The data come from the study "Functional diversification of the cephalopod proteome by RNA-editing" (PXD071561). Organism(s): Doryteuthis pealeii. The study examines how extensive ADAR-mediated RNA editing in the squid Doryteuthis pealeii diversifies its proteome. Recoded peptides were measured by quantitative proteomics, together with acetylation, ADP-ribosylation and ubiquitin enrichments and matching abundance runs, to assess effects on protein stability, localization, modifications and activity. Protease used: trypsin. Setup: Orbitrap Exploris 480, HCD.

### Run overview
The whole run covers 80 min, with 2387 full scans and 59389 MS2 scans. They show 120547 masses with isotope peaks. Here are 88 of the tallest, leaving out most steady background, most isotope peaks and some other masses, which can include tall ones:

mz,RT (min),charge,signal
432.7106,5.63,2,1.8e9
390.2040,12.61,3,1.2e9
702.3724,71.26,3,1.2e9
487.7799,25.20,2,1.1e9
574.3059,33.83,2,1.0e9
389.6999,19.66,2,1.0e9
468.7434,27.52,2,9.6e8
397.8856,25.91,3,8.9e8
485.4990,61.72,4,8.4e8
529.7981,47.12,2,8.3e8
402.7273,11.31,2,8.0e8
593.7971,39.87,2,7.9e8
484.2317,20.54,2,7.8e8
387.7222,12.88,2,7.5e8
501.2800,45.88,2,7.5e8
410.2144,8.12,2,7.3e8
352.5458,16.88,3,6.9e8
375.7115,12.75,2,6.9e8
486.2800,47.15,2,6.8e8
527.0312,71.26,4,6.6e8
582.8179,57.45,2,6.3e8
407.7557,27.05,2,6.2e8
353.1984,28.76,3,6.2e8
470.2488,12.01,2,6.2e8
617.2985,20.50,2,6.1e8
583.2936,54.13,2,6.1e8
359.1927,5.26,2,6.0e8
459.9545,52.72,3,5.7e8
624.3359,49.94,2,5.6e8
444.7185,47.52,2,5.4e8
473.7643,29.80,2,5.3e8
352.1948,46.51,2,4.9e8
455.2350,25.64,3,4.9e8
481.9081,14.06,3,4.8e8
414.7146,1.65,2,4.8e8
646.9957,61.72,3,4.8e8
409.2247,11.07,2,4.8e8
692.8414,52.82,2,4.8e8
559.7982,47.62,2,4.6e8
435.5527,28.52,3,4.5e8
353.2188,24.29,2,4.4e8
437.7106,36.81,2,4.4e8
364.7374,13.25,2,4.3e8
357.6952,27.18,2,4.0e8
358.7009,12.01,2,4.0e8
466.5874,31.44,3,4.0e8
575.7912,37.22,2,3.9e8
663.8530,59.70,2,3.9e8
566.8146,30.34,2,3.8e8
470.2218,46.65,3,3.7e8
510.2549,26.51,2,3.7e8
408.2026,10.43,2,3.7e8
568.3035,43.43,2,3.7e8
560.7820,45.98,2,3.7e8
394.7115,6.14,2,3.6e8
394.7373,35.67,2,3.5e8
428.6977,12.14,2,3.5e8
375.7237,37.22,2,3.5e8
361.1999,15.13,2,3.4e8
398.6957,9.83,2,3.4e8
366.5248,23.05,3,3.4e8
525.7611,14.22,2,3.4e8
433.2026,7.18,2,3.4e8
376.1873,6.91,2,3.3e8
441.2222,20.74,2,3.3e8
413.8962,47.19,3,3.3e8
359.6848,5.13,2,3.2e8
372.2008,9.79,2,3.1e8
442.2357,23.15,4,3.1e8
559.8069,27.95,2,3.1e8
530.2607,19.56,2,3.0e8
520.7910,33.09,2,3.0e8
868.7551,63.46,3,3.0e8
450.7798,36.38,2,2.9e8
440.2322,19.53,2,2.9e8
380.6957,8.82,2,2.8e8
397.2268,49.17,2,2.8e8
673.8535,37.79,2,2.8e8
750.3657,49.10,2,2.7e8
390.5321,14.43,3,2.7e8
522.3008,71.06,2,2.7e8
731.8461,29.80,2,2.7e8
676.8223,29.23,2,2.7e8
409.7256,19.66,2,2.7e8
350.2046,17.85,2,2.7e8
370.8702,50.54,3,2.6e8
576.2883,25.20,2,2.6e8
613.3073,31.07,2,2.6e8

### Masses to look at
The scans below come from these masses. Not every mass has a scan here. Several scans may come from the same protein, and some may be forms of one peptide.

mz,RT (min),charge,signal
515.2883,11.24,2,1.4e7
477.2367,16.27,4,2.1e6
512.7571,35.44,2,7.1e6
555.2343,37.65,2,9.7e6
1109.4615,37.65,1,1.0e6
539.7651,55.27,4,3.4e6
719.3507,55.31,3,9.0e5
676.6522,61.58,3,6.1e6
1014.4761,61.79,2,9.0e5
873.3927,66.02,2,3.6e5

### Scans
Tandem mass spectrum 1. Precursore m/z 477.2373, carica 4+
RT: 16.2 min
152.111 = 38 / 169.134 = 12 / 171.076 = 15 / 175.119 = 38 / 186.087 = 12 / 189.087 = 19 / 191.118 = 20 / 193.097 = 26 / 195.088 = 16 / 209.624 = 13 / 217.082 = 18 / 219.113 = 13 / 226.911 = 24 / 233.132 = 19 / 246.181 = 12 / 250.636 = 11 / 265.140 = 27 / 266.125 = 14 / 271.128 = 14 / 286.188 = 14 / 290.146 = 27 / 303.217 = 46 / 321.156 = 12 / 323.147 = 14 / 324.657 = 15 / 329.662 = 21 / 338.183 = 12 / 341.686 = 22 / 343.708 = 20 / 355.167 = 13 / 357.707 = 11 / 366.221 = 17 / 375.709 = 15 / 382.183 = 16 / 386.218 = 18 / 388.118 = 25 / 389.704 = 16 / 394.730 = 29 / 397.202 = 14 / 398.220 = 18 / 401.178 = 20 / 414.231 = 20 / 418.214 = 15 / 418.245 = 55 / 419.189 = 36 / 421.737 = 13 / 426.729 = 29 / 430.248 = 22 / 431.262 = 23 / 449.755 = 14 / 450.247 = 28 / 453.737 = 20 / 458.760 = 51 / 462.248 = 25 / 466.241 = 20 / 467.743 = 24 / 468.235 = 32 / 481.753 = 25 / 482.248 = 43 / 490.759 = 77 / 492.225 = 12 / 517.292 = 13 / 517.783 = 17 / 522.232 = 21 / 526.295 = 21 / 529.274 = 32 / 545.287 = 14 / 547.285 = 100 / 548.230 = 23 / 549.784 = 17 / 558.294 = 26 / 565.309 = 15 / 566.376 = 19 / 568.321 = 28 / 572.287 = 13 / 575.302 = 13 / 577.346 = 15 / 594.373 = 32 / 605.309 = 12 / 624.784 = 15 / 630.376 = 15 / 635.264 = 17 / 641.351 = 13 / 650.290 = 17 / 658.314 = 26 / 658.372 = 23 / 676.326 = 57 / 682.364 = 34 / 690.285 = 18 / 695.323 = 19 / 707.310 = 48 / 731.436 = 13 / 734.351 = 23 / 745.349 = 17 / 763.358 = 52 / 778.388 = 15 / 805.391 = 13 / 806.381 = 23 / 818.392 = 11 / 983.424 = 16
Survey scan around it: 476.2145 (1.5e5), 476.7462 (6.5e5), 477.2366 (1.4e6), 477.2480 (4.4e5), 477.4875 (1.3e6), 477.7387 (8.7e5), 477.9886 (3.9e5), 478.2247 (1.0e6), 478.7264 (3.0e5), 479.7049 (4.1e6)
Proposed peptide: unknown

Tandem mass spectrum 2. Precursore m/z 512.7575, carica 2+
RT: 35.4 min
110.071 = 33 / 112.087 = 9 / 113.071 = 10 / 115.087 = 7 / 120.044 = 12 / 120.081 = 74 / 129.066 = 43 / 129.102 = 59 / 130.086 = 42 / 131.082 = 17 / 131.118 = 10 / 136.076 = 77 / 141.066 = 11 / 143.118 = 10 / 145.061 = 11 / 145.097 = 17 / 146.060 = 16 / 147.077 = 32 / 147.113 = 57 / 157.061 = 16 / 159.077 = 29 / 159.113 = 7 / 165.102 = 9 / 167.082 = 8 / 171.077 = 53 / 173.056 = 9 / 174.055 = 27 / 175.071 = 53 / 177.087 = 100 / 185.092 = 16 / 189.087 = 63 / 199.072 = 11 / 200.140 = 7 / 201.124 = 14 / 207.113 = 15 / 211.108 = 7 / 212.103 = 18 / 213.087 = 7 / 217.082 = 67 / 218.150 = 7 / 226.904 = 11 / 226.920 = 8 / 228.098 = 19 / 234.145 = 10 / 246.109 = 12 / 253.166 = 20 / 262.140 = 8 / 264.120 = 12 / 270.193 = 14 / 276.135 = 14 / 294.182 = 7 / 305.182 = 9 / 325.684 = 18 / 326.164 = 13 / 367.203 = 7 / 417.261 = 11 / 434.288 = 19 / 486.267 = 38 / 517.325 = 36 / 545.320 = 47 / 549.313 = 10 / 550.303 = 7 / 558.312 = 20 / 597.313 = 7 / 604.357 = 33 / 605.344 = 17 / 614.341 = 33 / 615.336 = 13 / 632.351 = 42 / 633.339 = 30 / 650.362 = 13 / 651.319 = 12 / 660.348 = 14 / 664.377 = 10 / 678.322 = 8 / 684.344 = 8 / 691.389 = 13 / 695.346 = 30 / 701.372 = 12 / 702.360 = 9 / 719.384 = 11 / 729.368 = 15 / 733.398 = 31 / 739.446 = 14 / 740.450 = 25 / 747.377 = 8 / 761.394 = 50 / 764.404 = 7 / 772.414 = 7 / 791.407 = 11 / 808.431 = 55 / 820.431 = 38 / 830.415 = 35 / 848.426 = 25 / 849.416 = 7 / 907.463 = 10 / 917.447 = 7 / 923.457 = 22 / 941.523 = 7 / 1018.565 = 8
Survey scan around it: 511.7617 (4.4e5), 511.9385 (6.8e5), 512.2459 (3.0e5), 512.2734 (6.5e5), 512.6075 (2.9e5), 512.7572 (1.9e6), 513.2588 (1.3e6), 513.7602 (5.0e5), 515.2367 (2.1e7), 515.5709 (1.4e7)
Proposed peptide: TDLRFQSSA
Match confidence: high, 99%
Annotated peaks: immonium R-NH3 112.09, immonium F 120.08, y2-H2O 159.08, y2 177.09, a2 189.09, b2-H2O 199.07, b2 217.08, y3-H2O 246.11, y3 264.12, int LRF 417.26, b4 486.27, int LRFQ 545.32, a5 605.34, b5 633.34, y6-NH3 678.32, y6 695.35, a6 733.40, b6 761.39, y7-NH3 791.41, y7 808.43, a7 820.43, b7-H2O 830.42, b7 848.43, b8-H2O 917.45, y8 923.46

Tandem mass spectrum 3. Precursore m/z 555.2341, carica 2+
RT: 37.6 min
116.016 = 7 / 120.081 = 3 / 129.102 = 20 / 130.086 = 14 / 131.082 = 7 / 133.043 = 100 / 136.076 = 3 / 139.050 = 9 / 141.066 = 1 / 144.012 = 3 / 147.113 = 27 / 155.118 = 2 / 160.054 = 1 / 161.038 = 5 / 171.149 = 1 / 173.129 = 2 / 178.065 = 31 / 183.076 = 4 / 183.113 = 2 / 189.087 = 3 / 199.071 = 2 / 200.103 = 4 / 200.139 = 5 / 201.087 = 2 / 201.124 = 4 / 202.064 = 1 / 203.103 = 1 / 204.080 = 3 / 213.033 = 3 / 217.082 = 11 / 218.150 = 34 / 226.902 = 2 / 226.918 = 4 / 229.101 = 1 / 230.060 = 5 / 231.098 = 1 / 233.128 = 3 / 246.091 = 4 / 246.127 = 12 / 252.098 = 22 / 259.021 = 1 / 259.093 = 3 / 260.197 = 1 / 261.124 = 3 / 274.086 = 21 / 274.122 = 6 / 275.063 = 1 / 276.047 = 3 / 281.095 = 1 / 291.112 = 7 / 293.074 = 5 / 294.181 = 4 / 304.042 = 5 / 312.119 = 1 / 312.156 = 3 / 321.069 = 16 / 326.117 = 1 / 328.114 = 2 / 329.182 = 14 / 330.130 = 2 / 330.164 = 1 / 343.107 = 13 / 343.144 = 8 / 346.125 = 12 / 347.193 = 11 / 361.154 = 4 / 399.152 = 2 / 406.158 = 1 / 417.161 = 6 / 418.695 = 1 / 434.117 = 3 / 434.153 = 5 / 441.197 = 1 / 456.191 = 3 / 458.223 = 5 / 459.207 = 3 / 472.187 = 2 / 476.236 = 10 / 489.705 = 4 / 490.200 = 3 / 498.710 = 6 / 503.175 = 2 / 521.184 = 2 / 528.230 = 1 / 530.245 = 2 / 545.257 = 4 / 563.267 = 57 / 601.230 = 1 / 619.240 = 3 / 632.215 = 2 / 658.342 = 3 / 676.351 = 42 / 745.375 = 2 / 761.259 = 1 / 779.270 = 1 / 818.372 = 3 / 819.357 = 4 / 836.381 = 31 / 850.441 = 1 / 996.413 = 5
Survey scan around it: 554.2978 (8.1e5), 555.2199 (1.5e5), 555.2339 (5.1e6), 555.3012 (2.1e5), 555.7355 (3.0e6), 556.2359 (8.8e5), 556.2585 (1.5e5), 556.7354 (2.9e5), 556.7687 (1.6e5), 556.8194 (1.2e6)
Proposed peptide: [Acetyl]-AC[Carbamidomethyl]C[Carbamidomethyl]LSEEAK
Match confidence: high, 99%
Protein: Guanine nucleotide-binding protein subunit alpha (A0A0G2UXM0, Doryteuthis pealeii)
Annotated peaks: y1-H2O 129.10, y1-NH3 130.09, immonium C(cam) 133.04, y1 147.11, int EA-H2O 183.08, int SE-CO 189.09, int SE-H2O 199.07, y2-H2O 200.14, int EA 201.09, y2-NH3 201.12, int SE 217.08, y2 218.15, int EE-CO 231.10, a2 246.09, int C[Carbamidomethyl]L-CO 246.13, int EE 259.09, b2 274.09, int C[Carbamidomethyl]L 274.12, int C[Carbamidomethyl]C[Carbamidomethyl]-CO 293.07, int EEA-H2O 312.12, int C[Carbamidomethyl]C[Carbamidomethyl] 321.07, int SEE-H2O 328.11, y3-H2O 329.18, int EEA 330.13, y3-NH3 330.16, int C[Carbamidomethyl]LS-H2O 343.14, int SEE 346.13, y3 347.19, int C[Carbamidomethyl]LS 361.15, int SEEA 417.16, y7++ 418.70, b3 434.12, int C[Carbamidomethyl]C[Carbamidomethyl]L 434.15, y4-H2O 458.22, y4-NH3 459.21, y4 476.24, y8-H2O++ 489.71, y8-NH3++ 490.20, y8++ 498.71, int C[Carbamidomethyl]C[Carbamidomethyl]LS 521.18, y5-H2O 545.26, y5 563.27, y6-H2O 658.34, y6 676.35, y7-H2O 818.37, y7-NH3 819.36, y7 836.38, y8 996.41

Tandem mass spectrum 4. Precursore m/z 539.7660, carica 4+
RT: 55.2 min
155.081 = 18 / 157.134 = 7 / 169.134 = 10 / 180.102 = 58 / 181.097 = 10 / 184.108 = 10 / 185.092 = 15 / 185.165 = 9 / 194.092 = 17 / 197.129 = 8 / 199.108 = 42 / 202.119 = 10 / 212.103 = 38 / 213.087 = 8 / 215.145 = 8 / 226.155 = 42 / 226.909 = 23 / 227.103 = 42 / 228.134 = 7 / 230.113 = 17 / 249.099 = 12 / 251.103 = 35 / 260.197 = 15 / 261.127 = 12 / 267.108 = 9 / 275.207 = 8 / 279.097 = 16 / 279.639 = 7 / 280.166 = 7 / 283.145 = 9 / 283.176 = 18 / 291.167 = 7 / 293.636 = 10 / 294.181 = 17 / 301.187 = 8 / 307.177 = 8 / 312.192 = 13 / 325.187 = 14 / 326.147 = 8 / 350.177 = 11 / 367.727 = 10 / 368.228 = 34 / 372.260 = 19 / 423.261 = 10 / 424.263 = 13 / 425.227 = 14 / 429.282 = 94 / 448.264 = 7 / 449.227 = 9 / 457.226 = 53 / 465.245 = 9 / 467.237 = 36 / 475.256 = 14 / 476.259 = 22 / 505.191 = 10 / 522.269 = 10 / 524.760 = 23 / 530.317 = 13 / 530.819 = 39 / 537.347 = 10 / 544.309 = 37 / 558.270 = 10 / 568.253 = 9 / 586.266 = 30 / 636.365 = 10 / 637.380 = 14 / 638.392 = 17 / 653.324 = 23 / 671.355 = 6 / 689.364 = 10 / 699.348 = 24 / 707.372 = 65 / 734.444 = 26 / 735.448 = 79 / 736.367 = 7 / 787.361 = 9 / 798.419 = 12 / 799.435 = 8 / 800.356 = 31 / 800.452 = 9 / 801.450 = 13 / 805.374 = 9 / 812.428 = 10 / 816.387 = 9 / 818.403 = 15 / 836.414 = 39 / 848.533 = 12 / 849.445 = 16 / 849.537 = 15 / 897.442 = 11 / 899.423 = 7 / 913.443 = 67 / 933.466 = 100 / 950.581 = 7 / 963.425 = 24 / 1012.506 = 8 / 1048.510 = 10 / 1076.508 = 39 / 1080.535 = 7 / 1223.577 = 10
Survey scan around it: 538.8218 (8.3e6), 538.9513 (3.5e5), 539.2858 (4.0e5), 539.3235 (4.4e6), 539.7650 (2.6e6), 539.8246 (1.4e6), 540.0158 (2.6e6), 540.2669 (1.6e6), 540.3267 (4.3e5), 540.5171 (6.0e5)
Proposed peptide: IM[Oxidation]TSHLVDYFPEYDGPKK
Match confidence: high, 99%
Protein: Guanine nucleotide-binding protein subunit alpha (A0A0G2UXM0, Doryteuthis pealeii)
Annotated peaks: b2-CH4SO 197.13, y4++ 215.15, b2 261.13, y2 275.21, int GPK 283.18, b5++ 293.64, int TSH 326.15, b6++ 350.18, y3 372.26, y4 429.28, b8++ 457.23, int HLVD 465.25, y8++ 467.24, int PEYD 505.19, b5-CH4SO 522.27, y5 544.31, a5 558.27, b5-H2O 568.25, b5 586.27, a6 671.36, y6-H2O 689.36, b6 699.35, y6 707.37, b7 798.42, y7-H2O 818.40, y7 836.41, b8-CH4SO 849.45, b8 913.44, y8 933.47, b9-CH4SO 1012.51, a9 1048.51, b9 1076.51, y9 1080.54, b10 1223.58

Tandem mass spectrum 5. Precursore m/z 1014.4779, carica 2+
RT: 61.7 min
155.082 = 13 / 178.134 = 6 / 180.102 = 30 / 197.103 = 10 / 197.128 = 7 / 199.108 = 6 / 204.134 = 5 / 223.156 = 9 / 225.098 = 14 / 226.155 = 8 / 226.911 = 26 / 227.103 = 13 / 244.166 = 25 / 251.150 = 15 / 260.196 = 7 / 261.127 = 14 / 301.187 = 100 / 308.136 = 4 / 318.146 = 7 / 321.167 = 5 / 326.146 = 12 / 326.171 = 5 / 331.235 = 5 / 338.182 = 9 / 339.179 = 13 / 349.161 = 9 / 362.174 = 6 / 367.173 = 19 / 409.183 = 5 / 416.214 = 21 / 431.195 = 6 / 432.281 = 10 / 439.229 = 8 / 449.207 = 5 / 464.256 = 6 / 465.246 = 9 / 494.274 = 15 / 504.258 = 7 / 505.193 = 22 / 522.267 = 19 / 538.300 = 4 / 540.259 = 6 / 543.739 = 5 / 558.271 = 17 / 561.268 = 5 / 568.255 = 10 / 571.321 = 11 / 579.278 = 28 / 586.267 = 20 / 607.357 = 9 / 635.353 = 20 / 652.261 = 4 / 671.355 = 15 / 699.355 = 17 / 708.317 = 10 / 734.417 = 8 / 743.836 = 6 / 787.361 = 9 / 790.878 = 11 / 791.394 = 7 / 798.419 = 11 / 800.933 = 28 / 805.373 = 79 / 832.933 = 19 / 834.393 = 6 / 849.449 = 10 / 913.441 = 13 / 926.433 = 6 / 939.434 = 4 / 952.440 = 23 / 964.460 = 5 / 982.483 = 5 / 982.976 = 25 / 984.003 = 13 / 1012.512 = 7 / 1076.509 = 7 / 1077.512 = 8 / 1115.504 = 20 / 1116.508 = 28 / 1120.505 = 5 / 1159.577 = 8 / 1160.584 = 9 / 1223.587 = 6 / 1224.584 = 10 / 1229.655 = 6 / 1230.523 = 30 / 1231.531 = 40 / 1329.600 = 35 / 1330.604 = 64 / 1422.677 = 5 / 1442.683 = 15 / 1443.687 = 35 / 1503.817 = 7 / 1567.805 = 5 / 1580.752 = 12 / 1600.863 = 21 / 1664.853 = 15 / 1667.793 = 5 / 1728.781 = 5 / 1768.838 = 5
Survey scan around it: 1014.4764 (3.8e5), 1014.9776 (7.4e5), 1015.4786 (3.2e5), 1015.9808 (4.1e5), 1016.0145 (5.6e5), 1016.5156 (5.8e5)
Relative to scan 4, the neutral mass is about 128.09 Da lighter. Recurring here: scan 4's b2, b5, b6, b7, b8, b9 and b10. Shifted by that mass: that scan's y3 to 244.17 (y2 here), y4 to 301.19 (y3 here), y5 to 416.21 (y4 here), y6 to 579.28 (y5 here), y7 to 708.32 (y6 here).
Proposed peptide: IM[Oxidation]TSHLVDYFPEYDGPK
Match confidence: high, 99%
Protein: Guanine nucleotide-binding protein subunit alpha (A0A0G2UXM0, Doryteuthis pealeii)
Annotated peaks: b2-CH4SO 197.13, y2-H2O 226.16, y2 244.17, b2 261.13, y3 301.19, int TSH-H2O 308.14, int TSH 326.15, int SHL 338.18, b3 362.17, y4 416.21, b4-H2O 431.20, int TSHL 439.23, b4 449.21, int HLVD 465.25, int PEYD 505.19, b5-CH4SO 522.27, a5 558.27, y5-H2O 561.27, b5-H2O 568.26, y5 579.28, b5 586.27, b6-CH4SO 635.35, a6 671.36, b6 699.36, y6 708.32, b7-CH4SO 734.42, y7-H2O 787.36, b7 798.42, y7 805.37, b8-CH4SO 849.45, b8 913.44, y8 952.44, prec-CH4SO++ 982.48, b9-CH4SO 1012.51, b9 1076.51, b9 13C 1077.51, y9 1115.50, b10-CH4SO 1159.58, b10-CH4SO 13C 1160.58, b10 1223.59, y10 1230.52, y10 13C 1231.53, y11 1329.60, y12 1442.68

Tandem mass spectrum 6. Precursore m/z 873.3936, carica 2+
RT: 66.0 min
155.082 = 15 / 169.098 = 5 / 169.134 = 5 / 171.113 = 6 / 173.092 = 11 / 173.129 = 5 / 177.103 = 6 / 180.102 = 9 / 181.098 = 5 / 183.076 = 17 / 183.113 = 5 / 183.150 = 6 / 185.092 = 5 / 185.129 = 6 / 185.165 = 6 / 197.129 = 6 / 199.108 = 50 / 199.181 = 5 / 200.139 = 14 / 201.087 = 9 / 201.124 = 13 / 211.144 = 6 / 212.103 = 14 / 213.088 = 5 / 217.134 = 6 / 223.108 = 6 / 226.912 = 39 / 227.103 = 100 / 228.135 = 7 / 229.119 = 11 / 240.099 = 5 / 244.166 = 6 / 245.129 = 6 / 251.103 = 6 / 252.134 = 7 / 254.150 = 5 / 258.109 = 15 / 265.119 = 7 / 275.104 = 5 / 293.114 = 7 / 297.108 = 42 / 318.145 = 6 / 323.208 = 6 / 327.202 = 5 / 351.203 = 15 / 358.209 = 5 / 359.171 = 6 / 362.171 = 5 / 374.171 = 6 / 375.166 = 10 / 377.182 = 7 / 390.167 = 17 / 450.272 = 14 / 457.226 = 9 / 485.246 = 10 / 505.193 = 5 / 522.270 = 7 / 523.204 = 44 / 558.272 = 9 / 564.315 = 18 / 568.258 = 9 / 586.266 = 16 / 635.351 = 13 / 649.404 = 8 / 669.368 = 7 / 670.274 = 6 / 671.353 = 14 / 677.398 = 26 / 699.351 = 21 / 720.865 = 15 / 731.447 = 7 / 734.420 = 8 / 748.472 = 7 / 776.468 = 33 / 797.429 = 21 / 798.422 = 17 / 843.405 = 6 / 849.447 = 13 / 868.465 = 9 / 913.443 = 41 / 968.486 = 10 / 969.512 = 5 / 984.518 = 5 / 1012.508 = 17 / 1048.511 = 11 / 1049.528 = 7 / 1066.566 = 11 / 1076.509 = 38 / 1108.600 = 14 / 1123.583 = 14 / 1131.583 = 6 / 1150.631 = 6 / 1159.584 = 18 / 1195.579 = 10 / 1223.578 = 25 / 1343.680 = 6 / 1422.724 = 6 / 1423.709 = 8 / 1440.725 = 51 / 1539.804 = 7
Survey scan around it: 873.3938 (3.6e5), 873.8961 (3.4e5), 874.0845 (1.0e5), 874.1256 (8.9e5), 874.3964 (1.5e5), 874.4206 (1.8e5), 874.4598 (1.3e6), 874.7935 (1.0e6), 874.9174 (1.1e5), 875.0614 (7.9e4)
Relative to scan 5, the neutral mass is about 282.17 Da lighter. Shared peaks include that scan's b3, b5, b6, b7, b8, b9 and b10. Moved by the same mass: that scan's y5 to 297.11 (y2 here), y7 to 523.20 (y4 here), y8 to 670.27 (y5 here).
Proposed peptide: IM[Oxidation]TSHLVDYFPEYD
Match confidence: medium, 80%
Other possibilities: IMTSH[Oxidation]LVDYFPEYD (very low, 20%)
The fragments leave the site open.
Protein: Guanine nucleotide-binding protein subunit alpha (A0A0G2UXM0, Doryteuthis pealeii)
Annotated peaks (best match): b2-CH4SO 197.13, y2 297.11, b3 362.17, int FPE 374.17, int PEY 390.17, b8++ 457.23, y4-H2O 505.19, b5-CH4SO 522.27, y4 523.20, a5 558.27, b5-H2O 568.26, b5 586.27, b6-CH4SO 635.35, y5 670.27, a6 671.35, b6 699.35, b7-CH4SO 734.42, b7 798.42, b8-CH4SO 849.45, b8 913.44, b9-CH4SO 1012.51, a9 1048.51, b9 1076.51, b10-CH4SO 1159.58, a10 1195.58, b10 1223.58

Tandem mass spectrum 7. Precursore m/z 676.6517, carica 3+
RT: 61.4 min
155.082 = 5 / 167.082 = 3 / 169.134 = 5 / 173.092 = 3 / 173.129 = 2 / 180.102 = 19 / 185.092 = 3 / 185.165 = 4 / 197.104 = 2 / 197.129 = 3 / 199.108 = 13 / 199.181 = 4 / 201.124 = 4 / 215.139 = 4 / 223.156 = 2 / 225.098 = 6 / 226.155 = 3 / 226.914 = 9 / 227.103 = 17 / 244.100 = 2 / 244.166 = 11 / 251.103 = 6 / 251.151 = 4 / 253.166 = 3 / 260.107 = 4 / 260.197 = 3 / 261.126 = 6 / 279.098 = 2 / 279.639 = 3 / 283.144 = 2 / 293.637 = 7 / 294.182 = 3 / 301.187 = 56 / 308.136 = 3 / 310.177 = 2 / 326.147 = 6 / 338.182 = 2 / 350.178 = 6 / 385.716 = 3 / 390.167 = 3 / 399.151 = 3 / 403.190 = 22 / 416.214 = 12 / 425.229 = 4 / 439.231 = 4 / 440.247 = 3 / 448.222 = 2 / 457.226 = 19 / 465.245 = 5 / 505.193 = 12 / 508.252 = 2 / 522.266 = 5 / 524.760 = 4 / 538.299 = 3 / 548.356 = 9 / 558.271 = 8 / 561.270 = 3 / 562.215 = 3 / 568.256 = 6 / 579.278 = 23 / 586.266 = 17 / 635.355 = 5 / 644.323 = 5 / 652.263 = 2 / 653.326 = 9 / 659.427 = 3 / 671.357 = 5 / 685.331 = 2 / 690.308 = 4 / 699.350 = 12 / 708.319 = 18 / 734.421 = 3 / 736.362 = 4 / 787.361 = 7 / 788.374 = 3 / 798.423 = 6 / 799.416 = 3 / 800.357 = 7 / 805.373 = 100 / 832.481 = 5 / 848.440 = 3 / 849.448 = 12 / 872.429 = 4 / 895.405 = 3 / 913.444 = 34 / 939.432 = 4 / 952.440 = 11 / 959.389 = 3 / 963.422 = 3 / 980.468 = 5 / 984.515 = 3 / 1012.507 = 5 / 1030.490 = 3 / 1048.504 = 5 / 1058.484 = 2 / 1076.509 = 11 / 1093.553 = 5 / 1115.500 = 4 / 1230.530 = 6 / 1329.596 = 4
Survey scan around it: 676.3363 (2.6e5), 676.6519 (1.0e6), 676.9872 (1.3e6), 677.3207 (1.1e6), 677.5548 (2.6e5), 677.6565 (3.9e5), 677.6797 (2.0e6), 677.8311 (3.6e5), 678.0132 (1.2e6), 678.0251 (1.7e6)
Same neutral mass as scan 5, at another charge and at about the same time. Recurring here: that scan's y4, y5, y6, y7, y8, y9, y10 and y11.
Proposed peptide: IM[Oxidation]TSHLVDYFPEYDGPK
Match confidence: high, 99%
Protein: Guanine nucleotide-binding protein subunit alpha (A0A0G2UXM0, Doryteuthis pealeii)
Annotated peaks: int GP 155.08, int SH-CO 197.10, b2-CH4SO 197.13, int PE-CO 199.11, int HL-CO 223.16, int SH 225.10, y2-H2O 226.16, int PE 227.10, y2 244.17, int DY-CO 251.10, int HL 251.15, b2 261.13, int DY 279.10, b5++ 293.64, y3 301.19, int TSH-H2O 308.14, int TSH 326.15, int SHL 338.18, b6++ 350.18, int PEY 390.17, y7++ 403.19, y4 416.21, int TSHL 439.23, b8-H2O++ 448.22, b8++ 457.23, int HLVD 465.25, int PEYD 505.19, b5-CH4SO 522.27, a5 558.27, y5-H2O 561.27, int PEYDG 562.22, b5-H2O 568.26, y5 579.28, b5 586.27, b6-CH4SO 635.36, a6 671.36, y6-H2O 690.31, b6 699.35, y6 708.32, b7-CH4SO 734.42, y7-H2O 787.36, b7 798.42, y7 805.37, b8-CH4SO 849.45, b8 913.44, y8 952.44, b9-CH4SO 1012.51, b9 1076.51, y9 1115.50, y10 1230.53, y11 1329.60

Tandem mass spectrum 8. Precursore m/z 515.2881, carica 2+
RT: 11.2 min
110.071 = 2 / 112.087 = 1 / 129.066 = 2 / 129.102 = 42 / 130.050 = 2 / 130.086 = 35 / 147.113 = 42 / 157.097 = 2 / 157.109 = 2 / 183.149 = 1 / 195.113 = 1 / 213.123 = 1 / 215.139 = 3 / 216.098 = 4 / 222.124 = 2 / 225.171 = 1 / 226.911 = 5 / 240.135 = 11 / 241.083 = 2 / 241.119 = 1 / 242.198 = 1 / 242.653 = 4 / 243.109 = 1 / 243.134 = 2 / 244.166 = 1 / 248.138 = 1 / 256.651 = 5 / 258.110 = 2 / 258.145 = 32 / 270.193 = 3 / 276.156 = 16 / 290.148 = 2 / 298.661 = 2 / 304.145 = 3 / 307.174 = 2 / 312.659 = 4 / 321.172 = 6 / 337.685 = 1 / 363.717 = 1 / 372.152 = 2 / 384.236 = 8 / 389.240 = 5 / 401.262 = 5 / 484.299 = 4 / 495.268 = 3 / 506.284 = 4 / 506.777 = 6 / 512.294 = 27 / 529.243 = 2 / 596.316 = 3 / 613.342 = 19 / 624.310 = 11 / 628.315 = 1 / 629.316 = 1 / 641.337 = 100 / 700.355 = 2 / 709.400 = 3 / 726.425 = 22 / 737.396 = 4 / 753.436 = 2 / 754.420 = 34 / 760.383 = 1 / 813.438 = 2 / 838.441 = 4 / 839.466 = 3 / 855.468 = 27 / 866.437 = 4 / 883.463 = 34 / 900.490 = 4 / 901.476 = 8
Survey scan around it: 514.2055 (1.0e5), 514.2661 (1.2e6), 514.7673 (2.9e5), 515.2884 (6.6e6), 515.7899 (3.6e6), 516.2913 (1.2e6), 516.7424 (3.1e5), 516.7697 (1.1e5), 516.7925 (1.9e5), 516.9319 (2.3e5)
Proposed peptide: RINQEIEK
Match confidence: high, 99%
Protein: Guanine nucleotide-binding protein subunit alpha (A0A0G2UXM0, Doryteuthis pealeii)
Annotated peaks: immonium R-NH3 112.09, y1-H2O 129.10, y1-NH3 130.09, y1 147.11, int EI-CO 215.14, a2 242.20, int NQ 243.11, int EI 243.13, b4-NH3++ 248.14, b4++ 256.65, int QE 258.11, y2-H2O 258.15, b2 270.19, y2 276.16, b5-NH3++ 312.66, b5++ 321.17, int NQE 372.15, b3 384.24, y3 389.24, a4 484.30, b4-NH3 495.27, prec-H2O++ 506.28, prec-NH3++ 506.78, b4 512.29, a5 613.34, b5-NH3 624.31, y5-NH3 629.32, b5 641.34, a6 726.43, b6-NH3 737.40, b6 754.42, y6 760.38, a7 855.47, b7-NH3 866.44, b7 883.46

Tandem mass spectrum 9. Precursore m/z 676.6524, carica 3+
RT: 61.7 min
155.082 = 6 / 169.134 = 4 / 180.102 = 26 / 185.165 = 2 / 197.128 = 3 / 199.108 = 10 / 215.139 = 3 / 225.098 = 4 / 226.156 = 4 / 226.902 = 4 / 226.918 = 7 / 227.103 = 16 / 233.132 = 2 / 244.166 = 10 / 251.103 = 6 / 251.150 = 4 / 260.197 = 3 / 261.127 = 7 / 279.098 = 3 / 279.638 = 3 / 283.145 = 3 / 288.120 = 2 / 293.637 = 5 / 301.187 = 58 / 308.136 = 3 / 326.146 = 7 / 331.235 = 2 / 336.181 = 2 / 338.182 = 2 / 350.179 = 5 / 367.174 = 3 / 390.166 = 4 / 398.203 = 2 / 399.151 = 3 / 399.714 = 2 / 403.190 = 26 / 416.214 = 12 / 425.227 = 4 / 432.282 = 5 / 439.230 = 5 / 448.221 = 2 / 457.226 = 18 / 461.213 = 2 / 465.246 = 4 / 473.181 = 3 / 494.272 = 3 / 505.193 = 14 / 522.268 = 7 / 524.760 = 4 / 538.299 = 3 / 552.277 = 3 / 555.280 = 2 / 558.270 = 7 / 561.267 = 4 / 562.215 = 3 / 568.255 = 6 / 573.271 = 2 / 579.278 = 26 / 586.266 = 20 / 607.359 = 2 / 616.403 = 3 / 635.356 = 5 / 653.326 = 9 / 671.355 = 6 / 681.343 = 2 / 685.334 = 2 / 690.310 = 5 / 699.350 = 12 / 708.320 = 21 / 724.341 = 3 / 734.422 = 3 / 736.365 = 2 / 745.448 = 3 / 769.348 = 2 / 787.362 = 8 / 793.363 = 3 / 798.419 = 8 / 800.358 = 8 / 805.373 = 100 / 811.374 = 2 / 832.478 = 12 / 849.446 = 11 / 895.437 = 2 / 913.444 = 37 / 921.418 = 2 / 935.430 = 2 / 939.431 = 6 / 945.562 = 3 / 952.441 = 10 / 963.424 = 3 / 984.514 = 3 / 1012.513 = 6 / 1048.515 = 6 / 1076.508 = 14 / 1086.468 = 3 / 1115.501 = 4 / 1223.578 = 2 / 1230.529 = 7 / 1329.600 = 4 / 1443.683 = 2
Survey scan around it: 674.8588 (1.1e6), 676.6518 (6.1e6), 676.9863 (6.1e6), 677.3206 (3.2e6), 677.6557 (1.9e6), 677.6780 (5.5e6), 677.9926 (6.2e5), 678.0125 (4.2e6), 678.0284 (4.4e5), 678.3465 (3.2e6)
The same precursor as scan 7 and at about the same time. Recurring here: scan 7's y5, y6, y7, y7++, y8, y9, y10 and y11.
Proposed peptide: IM[Oxidation]TSHLVDYFPEYDGPK
Match confidence: high, 99%
Protein: Guanine nucleotide-binding protein subunit alpha (A0A0G2UXM0, Doryteuthis pealeii)
Annotated peaks: int GP 155.08, b2-CH4SO 197.13, int PE-CO 199.11, int SH 225.10, y2-H2O 226.16, int PE 227.10, a2 233.13, y2 244.17, int DY-CO 251.10, int HL 251.15, b2 261.13, int DY 279.10, b5++ 293.64, y3 301.19, int TSH-H2O 308.14, int TSH 326.15, int SHL 338.18, b6++ 350.18, int PEY 390.17, y4-H2O 398.20, b7++ 399.71, y7++ 403.19, y4 416.21, int TSHL 439.23, b8-H2O++ 448.22, b8++ 457.23, int HLVD 465.25, int M[Oxidation]TSH 473.18, int PEYD 505.19, b5-CH4SO 522.27, a5 558.27, y5-H2O 561.27, int PEYDG 562.22, b5-H2O 568.26, y5 579.28, b5 586.27, b6-CH4SO 635.36, a6 671.36, b6-H2O 681.34, y6-H2O 690.31, b6 699.35, y6 708.32, b7-CH4SO 734.42, y7-H2O 787.36, b7 798.42, y7 805.37, b8-CH4SO 849.45, b8-H2O 895.44, b8 913.44, y8 952.44, b9-CH4SO 1012.51, a9 1048.52, b9 1076.51, y9 1115.50, b10 1223.58, y10 1230.53, y11 1329.60

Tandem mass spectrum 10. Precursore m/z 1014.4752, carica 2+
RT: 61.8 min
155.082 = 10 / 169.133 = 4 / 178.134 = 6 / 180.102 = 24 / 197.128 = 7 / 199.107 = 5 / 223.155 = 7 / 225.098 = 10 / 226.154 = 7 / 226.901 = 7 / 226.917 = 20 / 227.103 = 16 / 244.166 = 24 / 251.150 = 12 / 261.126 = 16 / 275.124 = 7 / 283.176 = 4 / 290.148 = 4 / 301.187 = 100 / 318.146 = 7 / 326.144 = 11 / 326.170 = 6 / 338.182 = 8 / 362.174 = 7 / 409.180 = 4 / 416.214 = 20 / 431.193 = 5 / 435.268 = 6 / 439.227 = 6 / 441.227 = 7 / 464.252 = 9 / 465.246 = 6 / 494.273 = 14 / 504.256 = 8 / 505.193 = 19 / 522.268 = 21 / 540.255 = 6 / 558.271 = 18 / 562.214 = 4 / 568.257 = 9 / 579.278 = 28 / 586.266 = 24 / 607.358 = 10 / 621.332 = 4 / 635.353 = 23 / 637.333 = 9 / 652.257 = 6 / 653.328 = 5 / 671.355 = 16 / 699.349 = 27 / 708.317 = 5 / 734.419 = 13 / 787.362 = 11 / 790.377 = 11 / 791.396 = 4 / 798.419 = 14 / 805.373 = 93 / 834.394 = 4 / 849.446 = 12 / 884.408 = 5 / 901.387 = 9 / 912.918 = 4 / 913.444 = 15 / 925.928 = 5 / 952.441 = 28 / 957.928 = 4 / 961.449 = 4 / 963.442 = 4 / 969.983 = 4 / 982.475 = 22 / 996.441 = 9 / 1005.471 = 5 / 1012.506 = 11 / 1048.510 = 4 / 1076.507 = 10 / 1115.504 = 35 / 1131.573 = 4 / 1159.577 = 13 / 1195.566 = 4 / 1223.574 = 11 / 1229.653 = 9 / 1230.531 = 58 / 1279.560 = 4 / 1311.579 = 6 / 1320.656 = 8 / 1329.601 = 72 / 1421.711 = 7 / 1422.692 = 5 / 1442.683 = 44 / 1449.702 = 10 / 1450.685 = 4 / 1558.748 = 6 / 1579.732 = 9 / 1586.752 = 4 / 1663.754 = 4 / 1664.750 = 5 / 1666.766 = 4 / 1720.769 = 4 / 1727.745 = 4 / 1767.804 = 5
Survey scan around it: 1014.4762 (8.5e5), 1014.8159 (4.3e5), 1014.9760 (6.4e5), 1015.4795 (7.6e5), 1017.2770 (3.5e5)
The same neutral mass as scan 9, in a different charge state and at about the same time. Shared peaks include that scan's y4, y5, y6, y7, y8, y9, y10 and y11.
Proposed peptide: IM[Oxidation]TSHLVDYFPEYDGPK
Match confidence: high, 99%
Protein: Guanine nucleotide-binding protein subunit alpha (A0A0G2UXM0, Doryteuthis pealeii)
Annotated peaks: int GP 155.08, b2-CH4SO 197.13, int PE-CO 199.11, int HL-CO 223.16, int SH 225.10, y2-H2O 226.15, int PE 227.10, y2 244.17, int HL 251.15, b2 261.13, y3-H2O 283.18, y3 301.19, int TSH 326.14, int SHL 338.18, b3 362.17, y4 416.21, b4-H2O 431.19, int TSHL 439.23, int HLVD 465.25, int PEYD 505.19, b5-CH4SO 522.27, a5 558.27, int PEYDG 562.21, b5-H2O 568.26, y5 579.28, b5 586.27, b6-CH4SO 635.35, a6 671.36, b6 699.35, y6 708.32, b7-CH4SO 734.42, y7-H2O 787.36, y13++ 790.38, b7 798.42, y7 805.37, b8-CH4SO 849.45, y15++ 884.41, b8 913.44, y16-CH4SO++ 925.93, y8 952.44, y16++ 957.93, prec-CH4SO++ 982.48, prec-H2O++ 1005.47, b9-CH4SO 1012.51, a9 1048.51, b9 1076.51, y9 1115.50, b10-CH4SO 1159.58, b10 1223.57, y10 1230.53, y11-H2O 1311.58, y11 1329.60, y12 1442.68, y13 1579.73, b14-CH4SO 1663.75, b14-CH4SO 13C 1664.75, y14 1666.77, b14 1727.75

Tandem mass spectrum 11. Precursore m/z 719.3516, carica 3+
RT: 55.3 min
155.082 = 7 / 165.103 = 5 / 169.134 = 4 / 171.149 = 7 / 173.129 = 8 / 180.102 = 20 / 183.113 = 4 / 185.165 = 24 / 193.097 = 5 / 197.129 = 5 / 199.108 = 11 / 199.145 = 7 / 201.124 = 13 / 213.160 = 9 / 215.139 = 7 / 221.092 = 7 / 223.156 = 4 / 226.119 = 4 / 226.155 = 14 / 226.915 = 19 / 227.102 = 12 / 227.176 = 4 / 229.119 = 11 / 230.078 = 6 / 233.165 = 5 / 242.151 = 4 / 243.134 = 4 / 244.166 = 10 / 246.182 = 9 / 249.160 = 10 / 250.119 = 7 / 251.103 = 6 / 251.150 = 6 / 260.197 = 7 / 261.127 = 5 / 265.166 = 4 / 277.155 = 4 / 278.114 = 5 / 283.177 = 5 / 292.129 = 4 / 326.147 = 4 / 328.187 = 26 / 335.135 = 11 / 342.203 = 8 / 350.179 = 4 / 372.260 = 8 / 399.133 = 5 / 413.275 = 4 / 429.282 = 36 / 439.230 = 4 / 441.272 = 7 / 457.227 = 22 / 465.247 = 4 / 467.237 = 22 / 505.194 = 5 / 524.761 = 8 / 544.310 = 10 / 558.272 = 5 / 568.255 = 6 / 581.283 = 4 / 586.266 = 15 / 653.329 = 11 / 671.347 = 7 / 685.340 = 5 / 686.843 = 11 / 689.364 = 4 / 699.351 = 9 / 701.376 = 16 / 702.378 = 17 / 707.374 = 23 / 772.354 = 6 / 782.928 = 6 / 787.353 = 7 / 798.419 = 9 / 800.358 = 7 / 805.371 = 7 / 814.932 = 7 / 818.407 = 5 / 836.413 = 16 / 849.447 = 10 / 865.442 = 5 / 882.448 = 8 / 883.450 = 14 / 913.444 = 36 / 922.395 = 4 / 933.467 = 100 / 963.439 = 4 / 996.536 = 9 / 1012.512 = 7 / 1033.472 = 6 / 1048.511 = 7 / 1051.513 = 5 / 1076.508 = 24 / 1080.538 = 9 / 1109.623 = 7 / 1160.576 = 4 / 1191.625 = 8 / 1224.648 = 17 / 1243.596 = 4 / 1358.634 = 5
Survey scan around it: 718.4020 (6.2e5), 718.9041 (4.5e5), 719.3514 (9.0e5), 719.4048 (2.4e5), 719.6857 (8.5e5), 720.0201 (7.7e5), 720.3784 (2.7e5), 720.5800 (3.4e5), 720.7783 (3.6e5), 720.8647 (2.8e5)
The same neutral mass as scan 4, at another charge and at about the same time. Shared peaks include scan 4's y3, y4, y5, y6, y7, y8, y8++ and y9.
Proposed peptide: IM[Oxidation]TSHLVDYFPEYDGPKK
Match confidence: high, 98%
Protein: Guanine nucleotide-binding protein subunit alpha (A0A0G2UXM0, Doryteuthis pealeii)
Annotated peaks: b2-CH4SO 197.13, b2 261.13, int GPK 283.18, int TSH 326.15, int LVD 328.19, b6++ 350.18, y3 372.26, y4 429.28, int TSHL 439.23, b8++ 457.23, int HLVD 465.25, y8++ 467.24, int PEYD 505.19, y5 544.31, a5 558.27, b5-H2O 568.26, b5 586.27, y6-H2O 689.36, b6 699.35, y6 707.37, b7 798.42, y7-H2O 818.41, y7 836.41, b8-CH4SO 849.45, b8 913.44, y8 933.47, b9-CH4SO 1012.51, a9 1048.51, b9 1076.51, y9 1080.54, y10 1243.60, y11 1358.63

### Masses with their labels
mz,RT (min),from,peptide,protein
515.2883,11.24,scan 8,RINQEIEK,Guanine nucleotide-binding protein subunit alpha (A0A0G2UXM0)
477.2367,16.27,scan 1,unlabelled,-
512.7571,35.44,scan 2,TDLRFQSSA,-
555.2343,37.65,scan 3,[Acetyl]-AC[Carbamidomethyl]C[Carbamidomethyl]LSEEAK,Guanine nucleotide-binding protein subunit alpha (A0A0G2UXM0)
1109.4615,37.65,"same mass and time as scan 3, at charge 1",[Acetyl]-AC[Carbamidomethyl]C[Carbamidomethyl]LSEEAK,Guanine nucleotide-binding protein subunit alpha (A0A0G2UXM0)
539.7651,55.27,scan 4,IM[Oxidation]TSHLVDYFPEYDGPKK,Guanine nucleotide-binding protein subunit alpha (A0A0G2UXM0)
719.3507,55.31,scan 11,IM[Oxidation]TSHLVDYFPEYDGPKK,Guanine nucleotide-binding protein subunit alpha (A0A0G2UXM0)
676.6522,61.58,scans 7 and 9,IM[Oxidation]TSHLVDYFPEYDGPK,Guanine nucleotide-binding protein subunit alpha (A0A0G2UXM0)
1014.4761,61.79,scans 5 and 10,IM[Oxidation]TSHLVDYFPEYDGPK,Guanine nucleotide-binding protein subunit alpha (A0A0G2UXM0)
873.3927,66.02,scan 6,IM[Oxidation]TSHLVDYFPEYD (site uncertain),Guanine nucleotide-binding protein subunit alpha (A0A0G2UXM0)

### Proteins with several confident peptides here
- Scans 3, 4, 5, 6, 7, 8, 9, 10 and 11: 5 peptides of Guanine nucleotide-binding protein subunit alpha (A0A0G2UXM0, Doryteuthis pealeii). These scans cover residues 2-10, 14-21 and 277-294 of its 353 residues.